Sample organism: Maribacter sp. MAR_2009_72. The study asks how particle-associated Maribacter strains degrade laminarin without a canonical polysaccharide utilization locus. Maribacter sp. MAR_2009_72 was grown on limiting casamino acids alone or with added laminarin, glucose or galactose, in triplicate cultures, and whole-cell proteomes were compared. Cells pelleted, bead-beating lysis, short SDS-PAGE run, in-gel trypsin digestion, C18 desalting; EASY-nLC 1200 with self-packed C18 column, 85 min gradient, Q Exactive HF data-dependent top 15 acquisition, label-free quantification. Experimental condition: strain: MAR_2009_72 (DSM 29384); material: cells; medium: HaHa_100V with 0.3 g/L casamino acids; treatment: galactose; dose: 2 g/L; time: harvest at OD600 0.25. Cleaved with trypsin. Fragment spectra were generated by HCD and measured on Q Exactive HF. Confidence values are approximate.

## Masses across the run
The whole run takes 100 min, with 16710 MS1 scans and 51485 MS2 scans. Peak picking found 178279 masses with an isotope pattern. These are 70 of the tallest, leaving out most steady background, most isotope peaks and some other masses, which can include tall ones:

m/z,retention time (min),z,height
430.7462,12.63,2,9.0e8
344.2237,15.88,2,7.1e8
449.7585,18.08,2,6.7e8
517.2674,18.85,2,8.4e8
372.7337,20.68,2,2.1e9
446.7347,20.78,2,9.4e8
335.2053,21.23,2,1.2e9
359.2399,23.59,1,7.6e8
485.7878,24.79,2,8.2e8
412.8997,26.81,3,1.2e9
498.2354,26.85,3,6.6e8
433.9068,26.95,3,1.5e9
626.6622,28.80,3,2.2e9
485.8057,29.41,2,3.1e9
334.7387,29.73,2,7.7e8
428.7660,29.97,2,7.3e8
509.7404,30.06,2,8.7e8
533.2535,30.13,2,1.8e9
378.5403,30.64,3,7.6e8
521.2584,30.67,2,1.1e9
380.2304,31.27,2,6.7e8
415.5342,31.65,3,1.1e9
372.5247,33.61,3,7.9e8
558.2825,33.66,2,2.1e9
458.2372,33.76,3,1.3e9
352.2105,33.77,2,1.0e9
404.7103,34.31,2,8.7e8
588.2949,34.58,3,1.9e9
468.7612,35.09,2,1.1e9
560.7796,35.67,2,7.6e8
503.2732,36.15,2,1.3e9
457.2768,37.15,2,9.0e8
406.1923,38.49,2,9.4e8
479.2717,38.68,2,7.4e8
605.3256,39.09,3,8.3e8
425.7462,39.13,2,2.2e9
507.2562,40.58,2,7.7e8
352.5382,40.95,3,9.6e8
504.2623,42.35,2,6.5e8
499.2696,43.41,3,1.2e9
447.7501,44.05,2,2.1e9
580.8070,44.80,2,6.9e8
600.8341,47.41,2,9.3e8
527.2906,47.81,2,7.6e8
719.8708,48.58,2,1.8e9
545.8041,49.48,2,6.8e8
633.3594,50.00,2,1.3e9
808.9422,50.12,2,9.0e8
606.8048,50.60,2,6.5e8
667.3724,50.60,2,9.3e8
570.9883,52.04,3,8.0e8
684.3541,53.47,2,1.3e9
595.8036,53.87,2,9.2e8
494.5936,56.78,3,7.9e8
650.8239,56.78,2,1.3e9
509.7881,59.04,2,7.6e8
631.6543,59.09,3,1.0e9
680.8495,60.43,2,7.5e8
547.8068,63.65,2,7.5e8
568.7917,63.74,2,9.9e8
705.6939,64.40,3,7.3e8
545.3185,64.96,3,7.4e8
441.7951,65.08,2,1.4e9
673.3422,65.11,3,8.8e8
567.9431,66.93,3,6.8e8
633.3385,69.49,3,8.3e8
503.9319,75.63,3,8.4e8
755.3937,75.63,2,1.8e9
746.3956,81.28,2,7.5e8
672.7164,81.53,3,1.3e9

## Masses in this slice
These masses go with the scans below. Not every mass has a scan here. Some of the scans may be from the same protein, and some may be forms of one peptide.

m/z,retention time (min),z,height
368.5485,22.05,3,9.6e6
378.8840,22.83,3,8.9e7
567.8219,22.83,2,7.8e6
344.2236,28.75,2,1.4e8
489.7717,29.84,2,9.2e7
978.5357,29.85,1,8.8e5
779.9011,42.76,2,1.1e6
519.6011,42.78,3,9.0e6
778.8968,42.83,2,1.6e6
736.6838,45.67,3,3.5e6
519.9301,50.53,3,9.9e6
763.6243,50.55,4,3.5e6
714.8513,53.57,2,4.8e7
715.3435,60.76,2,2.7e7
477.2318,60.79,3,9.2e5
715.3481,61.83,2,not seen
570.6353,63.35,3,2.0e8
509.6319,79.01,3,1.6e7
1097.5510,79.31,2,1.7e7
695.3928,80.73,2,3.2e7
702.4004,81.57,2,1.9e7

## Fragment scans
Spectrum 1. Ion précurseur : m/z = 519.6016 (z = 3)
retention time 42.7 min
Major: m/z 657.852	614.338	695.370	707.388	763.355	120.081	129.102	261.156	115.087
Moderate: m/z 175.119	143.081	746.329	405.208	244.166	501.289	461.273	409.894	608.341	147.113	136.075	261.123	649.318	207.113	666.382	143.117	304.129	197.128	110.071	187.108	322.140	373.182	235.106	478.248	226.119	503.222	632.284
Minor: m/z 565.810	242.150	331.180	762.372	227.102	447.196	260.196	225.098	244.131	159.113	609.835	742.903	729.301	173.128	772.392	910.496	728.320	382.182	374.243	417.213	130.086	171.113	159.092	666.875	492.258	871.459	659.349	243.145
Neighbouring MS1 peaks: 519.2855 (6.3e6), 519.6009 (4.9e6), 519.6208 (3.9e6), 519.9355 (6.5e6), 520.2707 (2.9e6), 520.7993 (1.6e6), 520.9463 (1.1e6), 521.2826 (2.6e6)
Possible identities: {"KAMFGNNVSFSINK": "very high"}
From: Large ribosomal subunit protein bL28 (rpmB, A0A1H4J771, Maribacter dokdonensis)
Peak annotations:
y(6)	695.37
b(7)	763.36
imm(F)	120.08
y(1)-H2O	129.10
y(2)	261.16
b(7)-NH3	746.33
y(4)	461.27
y(5)	608.34
y(1)	147.11
b(6)	649.32
SFS-H2O internal	304.13
SFS internal	322.14
b(4)	478.25
b(6)-NH3	632.28
b(3)	331.18
y(2)-NH3	244.13
b(7)++	382.18
y(3)	374.24
y(1)-NH3	130.09
y(2)-H2O	243.15

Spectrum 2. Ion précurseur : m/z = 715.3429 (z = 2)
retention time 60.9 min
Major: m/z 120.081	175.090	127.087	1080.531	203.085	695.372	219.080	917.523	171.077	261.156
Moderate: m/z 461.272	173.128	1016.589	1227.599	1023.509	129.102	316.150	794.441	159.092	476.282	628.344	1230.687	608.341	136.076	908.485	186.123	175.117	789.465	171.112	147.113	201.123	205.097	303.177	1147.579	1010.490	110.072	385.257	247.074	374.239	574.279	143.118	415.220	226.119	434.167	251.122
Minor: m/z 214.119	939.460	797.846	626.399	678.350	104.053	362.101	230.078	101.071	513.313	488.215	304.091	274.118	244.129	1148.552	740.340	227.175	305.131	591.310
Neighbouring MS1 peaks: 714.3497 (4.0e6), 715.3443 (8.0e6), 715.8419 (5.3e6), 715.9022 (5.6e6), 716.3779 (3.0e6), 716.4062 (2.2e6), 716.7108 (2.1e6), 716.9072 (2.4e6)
Relative to scan 1, this peptide measures about 127.11 Da lighter. Recurring here: scan 1's y(1), y(2), y(3), y(4), y(5) and y(6).
Possible identities: {"AMFGN(deam)NVSFSINK": "high"}
From: Large ribosomal subunit protein bL28 (rpmB, A0A1H4J771, Maribacter dokdonensis)
Peak annotations:
imm(F)	120.08
a(2)	175.09
y(10)	1080.53
b(2)	203.09
y(6)	695.37
y(2)	261.16
y(4)	461.27
SI-CO internal	173.13
y(11)	1227.60
y(9)	1023.51
y(1)-H2O	129.10
y(7)	794.44
y(5)	608.34
y(8)	908.49
NV-CO internal	186.12
y(1)	147.11
SI internal	201.12
FG internal	205.10
y(3)	374.24
FGN(deam)N internal	434.17
NV internal	214.12
y(6)-NH3	678.35
imm(M)	104.05
N(deam)N internal	230.08
y(2)-NH3	244.13
y(5)-NH3	591.31

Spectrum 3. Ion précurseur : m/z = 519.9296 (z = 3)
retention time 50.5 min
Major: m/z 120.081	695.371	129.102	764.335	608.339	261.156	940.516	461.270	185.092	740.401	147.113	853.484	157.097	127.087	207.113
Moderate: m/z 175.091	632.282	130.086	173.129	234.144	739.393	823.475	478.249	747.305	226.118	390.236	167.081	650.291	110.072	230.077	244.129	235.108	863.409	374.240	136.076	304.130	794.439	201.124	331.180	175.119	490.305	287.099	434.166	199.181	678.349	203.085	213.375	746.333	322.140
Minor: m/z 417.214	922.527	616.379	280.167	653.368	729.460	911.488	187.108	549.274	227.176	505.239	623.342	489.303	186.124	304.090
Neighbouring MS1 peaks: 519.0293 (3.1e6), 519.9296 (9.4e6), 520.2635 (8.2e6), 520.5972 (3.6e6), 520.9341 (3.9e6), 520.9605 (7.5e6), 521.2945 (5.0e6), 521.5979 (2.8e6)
Relative to scan 1, this peptide measures about 0.98 Da heavier. Recurring here: that scan's b(3), b(4), y(1), y(2), y(3), y(4), y(5) and y(6). Shifted by that mass: that scan's b(6) to 650.29, b(7) to 764.34.
Possible identities: {"KAMFGN(deam)NVSFSINK": "high", "KAMFGNN(deam)VSFSINK": "very low"}
These differ only in where the modification sits.
From: Large ribosomal subunit protein bL28 (rpmB, A0A1H4J771, Maribacter dokdonensis)
Peak annotations, taking the likeliest candidate:
imm(F)	120.08
y(6)	695.37
y(1)-H2O	129.10
b(7)	764.34
y(5)	608.34
y(2)	261.16
y(4)	461.27
y(1)	147.11
SF-CO internal	207.11
AM-CO internal	175.09
b(6)-H2O	632.28
y(1)-NH3	130.09
SI-CO internal	173.13
b(4)	478.25
b(7)-NH3	747.31
b(6)	650.29
N(deam)N internal	230.08
y(2)-NH3	244.13
SF internal	235.11
b(8)	863.41
y(3)	374.24
SFS-H2O internal	304.13
y(7)	794.44
SI internal	201.12
b(3)	331.18
GN(deam)N internal	287.10
FGN(deam)N internal	434.17
y(6)-NH3	678.35
AM internal	203.09
b(7)-H2O	746.33
SFS internal	322.14
VS internal	187.11

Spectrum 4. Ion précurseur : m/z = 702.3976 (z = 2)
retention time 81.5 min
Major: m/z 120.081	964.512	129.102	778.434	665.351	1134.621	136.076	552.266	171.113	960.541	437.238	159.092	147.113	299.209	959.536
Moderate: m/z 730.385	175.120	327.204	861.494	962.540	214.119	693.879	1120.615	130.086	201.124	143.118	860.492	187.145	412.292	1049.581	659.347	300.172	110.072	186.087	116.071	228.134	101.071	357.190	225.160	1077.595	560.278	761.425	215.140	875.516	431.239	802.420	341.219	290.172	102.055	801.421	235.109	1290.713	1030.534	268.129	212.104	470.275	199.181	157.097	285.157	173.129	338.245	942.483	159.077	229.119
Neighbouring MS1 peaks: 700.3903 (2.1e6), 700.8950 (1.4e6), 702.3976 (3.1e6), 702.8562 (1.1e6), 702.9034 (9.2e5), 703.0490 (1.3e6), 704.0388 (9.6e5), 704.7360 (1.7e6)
Possible identities: {"LGVGLWLLDFE(me)K": "high"}
Peak annotations:
imm(F)	120.08
y(7)	964.51
y(1)-H2O	129.10
y(6)	778.43
y(5)	665.35
y(9)	1134.62
y(4)	552.27
b(2)	171.11
y(3)	437.24
imm(W)	159.09
y(1)	147.11
a(4)	299.21
b(4)	327.20
GVG internal	214.12
prec-NH3++	693.88
y(1)-NH3	130.09
LD-CO internal	201.12
a(2)	143.12
LW internal	300.17
GLW internal	357.19
y(8)	1077.60
y(2)	290.17
y(11)	1290.71
GLWL internal	470.28
GV internal	157.10
LD internal	229.12

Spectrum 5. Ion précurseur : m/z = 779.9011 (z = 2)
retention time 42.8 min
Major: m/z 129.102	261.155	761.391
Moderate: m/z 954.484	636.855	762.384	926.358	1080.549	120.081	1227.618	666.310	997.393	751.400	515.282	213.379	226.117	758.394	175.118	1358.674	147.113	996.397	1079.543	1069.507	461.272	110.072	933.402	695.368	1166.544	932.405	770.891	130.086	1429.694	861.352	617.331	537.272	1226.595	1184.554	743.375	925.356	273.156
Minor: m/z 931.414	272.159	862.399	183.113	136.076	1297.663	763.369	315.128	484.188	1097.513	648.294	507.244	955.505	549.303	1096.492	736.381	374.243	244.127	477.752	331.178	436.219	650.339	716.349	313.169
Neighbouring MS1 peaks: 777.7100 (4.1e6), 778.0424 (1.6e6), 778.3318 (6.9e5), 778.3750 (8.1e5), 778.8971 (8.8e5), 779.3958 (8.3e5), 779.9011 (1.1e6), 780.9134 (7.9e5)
Possible identities: {"KAMFGNNVSFSINK with an M+2 precursor": "very high"}
From: Large ribosomal subunit protein bL28 (rpmB, A0A1H4J771, Maribacter dokdonensis)
Peak annotations:
y(1)-H2O	129.10
y(2)	261.16
y(10) M+1	1080.55
imm(F)	120.08
y(1)	147.11
y(10)	1079.54
y(4)	461.27
y(6)	695.37
y(1)-NH3	130.09
y(11)	1226.60
b(2)-NH3	183.11
y(3)	374.24
y(2)-NH3	244.13
b(3)	331.18
b(3)-H2O	313.17

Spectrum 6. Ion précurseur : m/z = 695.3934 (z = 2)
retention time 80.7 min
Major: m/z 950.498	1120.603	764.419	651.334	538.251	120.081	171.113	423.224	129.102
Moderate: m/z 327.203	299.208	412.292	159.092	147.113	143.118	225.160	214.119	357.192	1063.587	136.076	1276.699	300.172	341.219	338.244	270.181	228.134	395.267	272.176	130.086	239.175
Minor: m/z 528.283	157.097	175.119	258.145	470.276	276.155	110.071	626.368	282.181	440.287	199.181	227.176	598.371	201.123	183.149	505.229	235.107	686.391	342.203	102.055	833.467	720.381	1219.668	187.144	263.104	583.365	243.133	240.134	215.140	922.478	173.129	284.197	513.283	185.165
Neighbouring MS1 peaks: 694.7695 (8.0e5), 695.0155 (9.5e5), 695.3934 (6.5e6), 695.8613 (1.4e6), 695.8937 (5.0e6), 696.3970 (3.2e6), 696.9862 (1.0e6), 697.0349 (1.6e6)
Compared with scan 4, the neutral mass is about 14.01 Da lighter. Recurring here: that scan's b(2), b(4) and y(1). Shifted by that mass: that scan's y(2) to 276.16, y(3) to 423.22, y(4) to 538.25, y(5) to 651.33, y(6) to 764.42.
Possible identities: {"LGVGLWLLDFEK": "very high"}
Peak annotations:
y(7)	950.50
y(9)	1120.60
y(6)	764.42
y(5)	651.33
y(4)	538.25
imm(F)	120.08
b(2)	171.11
y(3)	423.22
y(1)-H2O	129.10
b(4)	327.20
a(4)	299.21
a(5)	412.29
imm(W)	159.09
y(1)	147.11
a(2)	143.12
GVG internal	214.12
GLW internal	357.19
y(8)	1063.59
y(11)	1276.70
LW internal	300.17
b(3)	270.18
LW-CO internal	272.18
y(1)-NH3	130.09
WLLD internal	528.28
GV internal	157.10
y(2)-H2O	258.15
GLWL internal	470.28
y(2)	276.16
b(6)	626.37
b(5)	440.29
LL-CO internal	199.18
LL internal	227.18
a(6)	598.37
LDFE internal	505.23
DF-CO internal	235.11
prec-H2O++	686.39
LLD internal	342.20
imm(E)	102.06
y(10)	1219.67
DF internal	263.10

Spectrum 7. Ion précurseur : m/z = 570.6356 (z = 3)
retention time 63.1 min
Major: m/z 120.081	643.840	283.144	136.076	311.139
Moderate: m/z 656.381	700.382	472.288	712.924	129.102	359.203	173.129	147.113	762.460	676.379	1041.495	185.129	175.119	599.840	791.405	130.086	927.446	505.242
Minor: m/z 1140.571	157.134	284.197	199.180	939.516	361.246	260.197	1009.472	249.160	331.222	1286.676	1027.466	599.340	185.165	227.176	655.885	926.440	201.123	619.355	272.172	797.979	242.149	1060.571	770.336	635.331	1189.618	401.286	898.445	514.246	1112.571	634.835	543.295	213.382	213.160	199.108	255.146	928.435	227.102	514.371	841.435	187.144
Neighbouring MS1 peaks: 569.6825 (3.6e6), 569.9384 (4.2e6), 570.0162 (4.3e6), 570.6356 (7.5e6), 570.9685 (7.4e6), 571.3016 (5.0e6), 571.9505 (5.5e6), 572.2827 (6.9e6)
Possible identities: {"FYIPEEDRWITLK": "very high"}
From: Large ribosomal subunit protein bL28 (rpmB, A0A1H4J771, Maribacter dokdonensis)
Peak annotations:
imm(F)	120.08
y(10)++	643.84
a(2)	283.14
imm(Y)	136.08
b(2)	311.14
y(11)++	700.38
y(1)-H2O	129.10
y(1)	147.11
y(1)-NH3	130.09
y(3)	361.25
y(2)	260.20
y(10)	1286.68
y(8)	1060.57
y(10)-NH3++	635.33
y(9)	1189.62
y(10)-H2O++	634.84
PE-CO internal	199.11
PE internal	227.10
Another precursor seems to contribute: YDKSEFFDGFISPR, 3+, precursor 569.94. Ions: y(1) 175.12, y(2) 272.17, y(3) 359.20, y(4) 472.29, y(5) 619.36, y(6) 676.38, b(6) 770.34, y(7) 791.41

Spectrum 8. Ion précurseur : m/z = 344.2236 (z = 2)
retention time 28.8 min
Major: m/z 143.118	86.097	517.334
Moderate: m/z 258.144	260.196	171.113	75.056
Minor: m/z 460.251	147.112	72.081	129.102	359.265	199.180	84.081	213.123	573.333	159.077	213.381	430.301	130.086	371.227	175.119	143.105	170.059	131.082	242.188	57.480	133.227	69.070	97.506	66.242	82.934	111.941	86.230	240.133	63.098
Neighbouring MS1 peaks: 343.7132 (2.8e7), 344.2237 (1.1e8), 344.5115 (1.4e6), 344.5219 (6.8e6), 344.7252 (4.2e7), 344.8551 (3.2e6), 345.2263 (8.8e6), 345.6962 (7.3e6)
Possible identities: {"GISAVLK": "moderate"}
From: Large ribosomal subunit protein bL28 (rpmB, A0A1H4J771, Maribacter dokdonensis), if the peptide is right
Peak annotations:
a(2)	143.12
imm(L/I)	86.10
y(5)	517.33
b(3)	258.14
y(2)	260.20
b(2)	171.11
y(1)	147.11
imm(V)	72.08
y(1)-H2O	129.10
y(3)	359.27
imm(K-NH3)	84.08
SA internal	159.08
y(4)	430.30
y(1)-NH3	130.09
ISAV internal	371.23
SA-CO internal	131.08
y(2)-H2O	242.19
b(3)-H2O	240.13

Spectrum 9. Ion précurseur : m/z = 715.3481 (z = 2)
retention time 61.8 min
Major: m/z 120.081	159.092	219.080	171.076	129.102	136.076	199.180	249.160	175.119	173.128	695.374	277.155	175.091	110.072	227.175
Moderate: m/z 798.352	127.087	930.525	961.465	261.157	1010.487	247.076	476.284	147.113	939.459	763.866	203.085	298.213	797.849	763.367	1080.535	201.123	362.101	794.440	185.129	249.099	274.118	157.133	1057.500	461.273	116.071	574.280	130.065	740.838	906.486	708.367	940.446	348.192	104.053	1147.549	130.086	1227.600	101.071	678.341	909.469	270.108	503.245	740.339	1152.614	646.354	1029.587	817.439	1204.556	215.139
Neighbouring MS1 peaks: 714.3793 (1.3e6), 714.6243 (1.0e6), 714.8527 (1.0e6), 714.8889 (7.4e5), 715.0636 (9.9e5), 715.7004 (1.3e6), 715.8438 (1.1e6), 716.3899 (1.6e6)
The same precursor as scan 2. A modification may sit on another residue here, which would move the fragments between the two sites. The peaks in common include that scan's b(2), y(1), y(2), y(4), y(6), y(7), y(10) and y(11).
Possible identities: {"AMFGNN(deam)VSFSINK": "high"}
From: Large ribosomal subunit protein bL28 (rpmB, A0A1H4J771, Maribacter dokdonensis)
Peak annotations:
imm(F)	120.08
y(1)-H2O	129.10
y(6)	695.37
a(2)	175.09
y(2)	261.16
y(1)	147.11
b(2)	203.09
y(10)	1080.54
y(7)	794.44
y(4)	461.27
y(6)++	348.19
imm(M)	104.05
y(1)-NH3	130.09
y(11)	1227.60
y(6)-NH3	678.34
y(8)	909.47

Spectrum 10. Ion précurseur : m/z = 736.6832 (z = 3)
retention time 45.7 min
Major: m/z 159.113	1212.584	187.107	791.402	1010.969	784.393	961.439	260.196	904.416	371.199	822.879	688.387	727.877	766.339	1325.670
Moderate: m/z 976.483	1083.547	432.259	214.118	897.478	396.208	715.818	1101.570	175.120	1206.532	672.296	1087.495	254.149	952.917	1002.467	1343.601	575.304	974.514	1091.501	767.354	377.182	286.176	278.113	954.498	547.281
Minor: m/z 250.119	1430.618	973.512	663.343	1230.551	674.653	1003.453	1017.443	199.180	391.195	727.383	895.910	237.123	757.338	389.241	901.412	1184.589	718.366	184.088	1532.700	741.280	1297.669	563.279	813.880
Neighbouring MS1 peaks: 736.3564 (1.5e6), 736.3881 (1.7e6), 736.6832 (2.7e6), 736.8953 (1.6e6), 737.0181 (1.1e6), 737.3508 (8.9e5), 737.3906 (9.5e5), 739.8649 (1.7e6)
Possible identities: {"SVVNYLTSHDDGQPFDKER with an M+1 precursor": "very high"}
Peak annotations:
a(2)	159.11
b(2)	187.11
y(6)	791.40
y(17)++	1010.97
y(16)++	961.44
y(15)++	904.42
y(14)++	822.88
y(13)++	766.34
y(8)	976.48
y(3)	432.26
VN internal	214.12
y(6)++	396.21
y(12)++	715.82
y(1)	175.12
y(10)	1206.53
y(11)++	672.30
y(16)-NH3++	952.92
y(17)-NH3++	1002.47
y(11)	1343.60
y(9)	1091.50
VNY internal	377.18
b(3)	286.18
NY internal	278.11
y(4)	547.28
NY-CO internal	250.12
y(12)	1430.62
NYL internal	391.20
y(15)-NH3++	895.91
b(14)++	757.34
b(5)	563.28
y(14)-H2O++	813.88

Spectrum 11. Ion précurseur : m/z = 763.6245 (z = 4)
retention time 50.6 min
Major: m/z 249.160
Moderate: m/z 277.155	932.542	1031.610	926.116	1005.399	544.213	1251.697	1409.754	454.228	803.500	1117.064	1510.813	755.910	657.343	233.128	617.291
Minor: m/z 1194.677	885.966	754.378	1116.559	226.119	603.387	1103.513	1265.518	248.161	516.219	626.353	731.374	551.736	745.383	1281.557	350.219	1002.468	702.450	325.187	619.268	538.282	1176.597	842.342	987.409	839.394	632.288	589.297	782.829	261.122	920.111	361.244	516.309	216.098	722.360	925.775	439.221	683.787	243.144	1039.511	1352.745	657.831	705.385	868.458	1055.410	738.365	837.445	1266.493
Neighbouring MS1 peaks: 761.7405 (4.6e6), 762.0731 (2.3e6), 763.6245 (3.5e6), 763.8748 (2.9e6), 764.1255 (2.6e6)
Possible identities: {"YLYGEGHPYSNPYTGTGYVETVNKLTK": "very high"}
Peak annotations:
a(2)	249.16
b(2)	277.16
y(8)	932.54
y(9)	1031.61
y(11)	1251.70
y(13)	1409.75
y(7)	803.50
y(20)++ M+1	1117.06
y(14)	1510.81
y(14)++	755.91
PY-CO internal	233.13
y(10)	1194.68
y(16)++	885.97
y(20)++	1116.56
y(5)	603.39
y(2)	248.16
y(11)++	626.35
b(11)	1281.56
y(6)	702.45
PY internal	261.12
y(3)	361.24
y(9)++	516.31
GTG internal	216.10
y(25)+++	925.78
NK internal	243.14
y(12)	1352.75
y(13)++	705.39
y(15)++	837.45

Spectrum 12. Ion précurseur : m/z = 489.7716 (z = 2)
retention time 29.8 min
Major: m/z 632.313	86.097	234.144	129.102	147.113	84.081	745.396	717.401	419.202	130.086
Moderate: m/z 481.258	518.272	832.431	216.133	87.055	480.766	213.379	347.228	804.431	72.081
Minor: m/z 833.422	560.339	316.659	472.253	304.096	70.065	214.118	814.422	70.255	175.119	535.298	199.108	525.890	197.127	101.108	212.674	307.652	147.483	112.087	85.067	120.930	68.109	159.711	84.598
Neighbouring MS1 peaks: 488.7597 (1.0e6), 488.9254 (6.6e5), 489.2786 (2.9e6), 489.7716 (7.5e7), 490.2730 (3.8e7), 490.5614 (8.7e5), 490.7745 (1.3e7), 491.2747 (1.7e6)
Possible identities: {"RFDVNLSK": "very high"}
From: Large ribosomal subunit protein bL28 (rpmB, A0A1H4J771, Maribacter dokdonensis)
Peak annotations:
b(5)	632.31
imm(L/I)	86.10
y(2)	234.14
y(1)-H2O	129.10
y(1)	147.11
imm(K-NH3)	84.08
b(6)	745.40
a(6)	717.40
b(3)	419.20
y(1)-NH3	130.09
prec-NH3++	481.26
b(4)	518.27
b(7)	832.43
y(2)-H2O	216.13
imm(N)	87.06
prec-H2O++	480.77
y(3)	347.23
y(7)-H2O	804.43
imm(V)	72.08
y(5)	560.34
b(5)++	316.66
VN internal	214.12
b(7)-H2O	814.42
imm(K)	101.11
b(5)-H2O++	307.65
imm(R-NH3)	112.09

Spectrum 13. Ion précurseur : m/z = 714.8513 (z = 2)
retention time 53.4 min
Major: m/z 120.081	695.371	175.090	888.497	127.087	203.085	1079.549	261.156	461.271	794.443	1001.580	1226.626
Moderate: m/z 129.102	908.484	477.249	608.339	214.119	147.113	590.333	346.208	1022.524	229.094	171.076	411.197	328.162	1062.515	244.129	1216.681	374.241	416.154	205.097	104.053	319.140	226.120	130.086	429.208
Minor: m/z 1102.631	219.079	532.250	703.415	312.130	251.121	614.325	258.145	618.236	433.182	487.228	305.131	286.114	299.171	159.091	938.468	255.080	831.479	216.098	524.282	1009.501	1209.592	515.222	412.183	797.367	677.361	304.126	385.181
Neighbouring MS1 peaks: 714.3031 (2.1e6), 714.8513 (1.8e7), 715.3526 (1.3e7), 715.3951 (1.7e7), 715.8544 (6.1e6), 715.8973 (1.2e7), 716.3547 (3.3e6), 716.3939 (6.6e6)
Relative to scan 2, this peptide measures about 0.98 Da lighter. The peaks in common include scan 2's y(1), y(2), y(3), y(4), y(5), y(6), y(7) and y(8). Moved by the same mass: that scan's y(9) to 1022.52, y(10) to 1079.55, y(11) to 1226.63.
Possible identities: {"AMFGNNVSFSINK": "very high"}
From: Large ribosomal subunit protein bL28 (rpmB, A0A1H4J771, Maribacter dokdonensis)
Peak annotations:
imm(F)	120.08
y(6)	695.37
a(2)	175.09
b(2)	203.09
y(10)	1079.55
y(2)	261.16
y(4)	461.27
y(7)	794.44
y(11)	1226.63
y(1)-H2O	129.10
y(8)	908.48
y(5)	608.34
y(1)	147.11
y(5)-H2O	590.33
y(9)	1022.52
NN internal	229.09
y(10)-NH3	1062.52
y(2)-NH3	244.13
y(3)	374.24
FG internal	205.10
imm(M)	104.05
FGN internal	319.14
y(1)-NH3	130.09
b(6)-NH3	618.24
FGNN internal	433.18
GNN internal	286.11
y(11)-NH3	1209.59
y(6)-H2O	677.36
GNNV internal	385.18
Another precursor seems to contribute: VNNTIGQILMAQK, 2+, precursor 715.40. Ions: b(2) 214.12, b(3) 328.16, y(3) 346.21, b(4) 429.21, y(4) 477.25, y(6) 703.42, y(7) 831.48, y(8) 888.50, y(9) 1001.58, y(10) 1102.63

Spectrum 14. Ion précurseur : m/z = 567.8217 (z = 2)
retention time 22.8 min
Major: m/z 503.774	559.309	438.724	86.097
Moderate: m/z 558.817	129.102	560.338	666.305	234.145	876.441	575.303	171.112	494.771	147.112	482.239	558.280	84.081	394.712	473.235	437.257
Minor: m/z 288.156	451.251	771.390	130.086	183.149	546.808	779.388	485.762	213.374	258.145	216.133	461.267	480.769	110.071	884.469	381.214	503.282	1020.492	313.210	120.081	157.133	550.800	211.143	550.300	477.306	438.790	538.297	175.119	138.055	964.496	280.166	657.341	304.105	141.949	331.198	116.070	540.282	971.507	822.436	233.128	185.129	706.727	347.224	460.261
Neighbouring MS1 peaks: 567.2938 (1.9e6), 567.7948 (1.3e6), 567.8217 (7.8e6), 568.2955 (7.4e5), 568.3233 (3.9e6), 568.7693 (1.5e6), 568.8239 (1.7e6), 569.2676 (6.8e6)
Relative to scan 12, the neutral mass is about 156.10 Da heavier. Shared peaks include that scan's y(1), y(2), y(3) and y(5). Shifted by that mass, divided by the ion's charge: that scan's b(3) to 575.30 (b(4) here), b(5)++ to 394.71 (b(6)++ here).
Possible identities: {"RRFDVNLSK": "very high"}
From: Large ribosomal subunit protein bL28 (rpmB, A0A1H4J771, Maribacter dokdonensis)
Peak annotations:
prec-NH3++	559.31
imm(L/I)	86.10
prec-H2O++	558.82
y(1)-H2O	129.10
y(5)	560.34
y(2)	234.15
b(4)	575.30
b(8)++	494.77
y(1)	147.11
b(4)-NH3	558.28
imm(K-NH3)	84.08
b(6)++	394.71
b(4)++	288.16
b(7)++	451.25
b(6)-NH3	771.39
y(1)-NH3	130.09
b(8)-H2O++	485.76
y(2)-H2O	216.13
y(4)	461.27
y(8)-H2O++	480.77
b(7)-NH3	884.47
b(2)	313.21
imm(F)	120.08
b(5)-NH3	657.34
b(8)-NH3	971.51
y(7)	822.44
y(3)	347.22

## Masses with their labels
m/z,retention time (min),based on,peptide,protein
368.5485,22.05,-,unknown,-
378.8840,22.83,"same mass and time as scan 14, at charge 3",RRFDVNLSK,rpmB
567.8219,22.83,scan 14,RRFDVNLSK,rpmB
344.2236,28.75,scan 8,GISAVLK (uncertain),"rpmB, if the peptide is right"
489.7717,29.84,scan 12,RFDVNLSK,rpmB
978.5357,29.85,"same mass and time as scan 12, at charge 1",RFDVNLSK,rpmB
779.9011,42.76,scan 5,KAMFGNNVSFSINK with an M+2 precursor,rpmB
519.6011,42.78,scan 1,KAMFGNNVSFSINK,rpmB
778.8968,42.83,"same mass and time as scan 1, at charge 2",KAMFGNNVSFSINK,rpmB
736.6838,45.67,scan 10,SVVNYLTSHDDGQPFDKER with an M+1 precursor,-
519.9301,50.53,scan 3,KAMFGN(deam)NVSFSINK (site uncertain),rpmB
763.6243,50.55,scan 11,YLYGEGHPYSNPYTGTGYVETVNKLTK,-
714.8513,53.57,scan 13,AMFGNNVSFSINK,rpmB
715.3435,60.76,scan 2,AMFGN(deam)NVSFSINK,rpmB
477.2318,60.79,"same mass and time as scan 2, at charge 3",AMFGN(deam)NVSFSINK,rpmB
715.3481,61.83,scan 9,AMFGNN(deam)VSFSINK,rpmB
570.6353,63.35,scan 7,FYIPEEDRWITLK,rpmB
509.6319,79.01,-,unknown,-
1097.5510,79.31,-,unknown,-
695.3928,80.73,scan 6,LGVGLWLLDFEK,-
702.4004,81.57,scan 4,LGVGLWLLDFE(me)K,-

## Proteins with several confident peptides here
- Scans 1, 2, 3, 5, 7, 9, 12, 13 and 14: 5 peptides of Large ribosomal subunit protein bL28 (rpmB, A0A1H4J771, Maribacter dokdonensis). These scans cover residues 11-24, 27-35 and 38-50 of its 79 residues. Scan 8 may belong here too.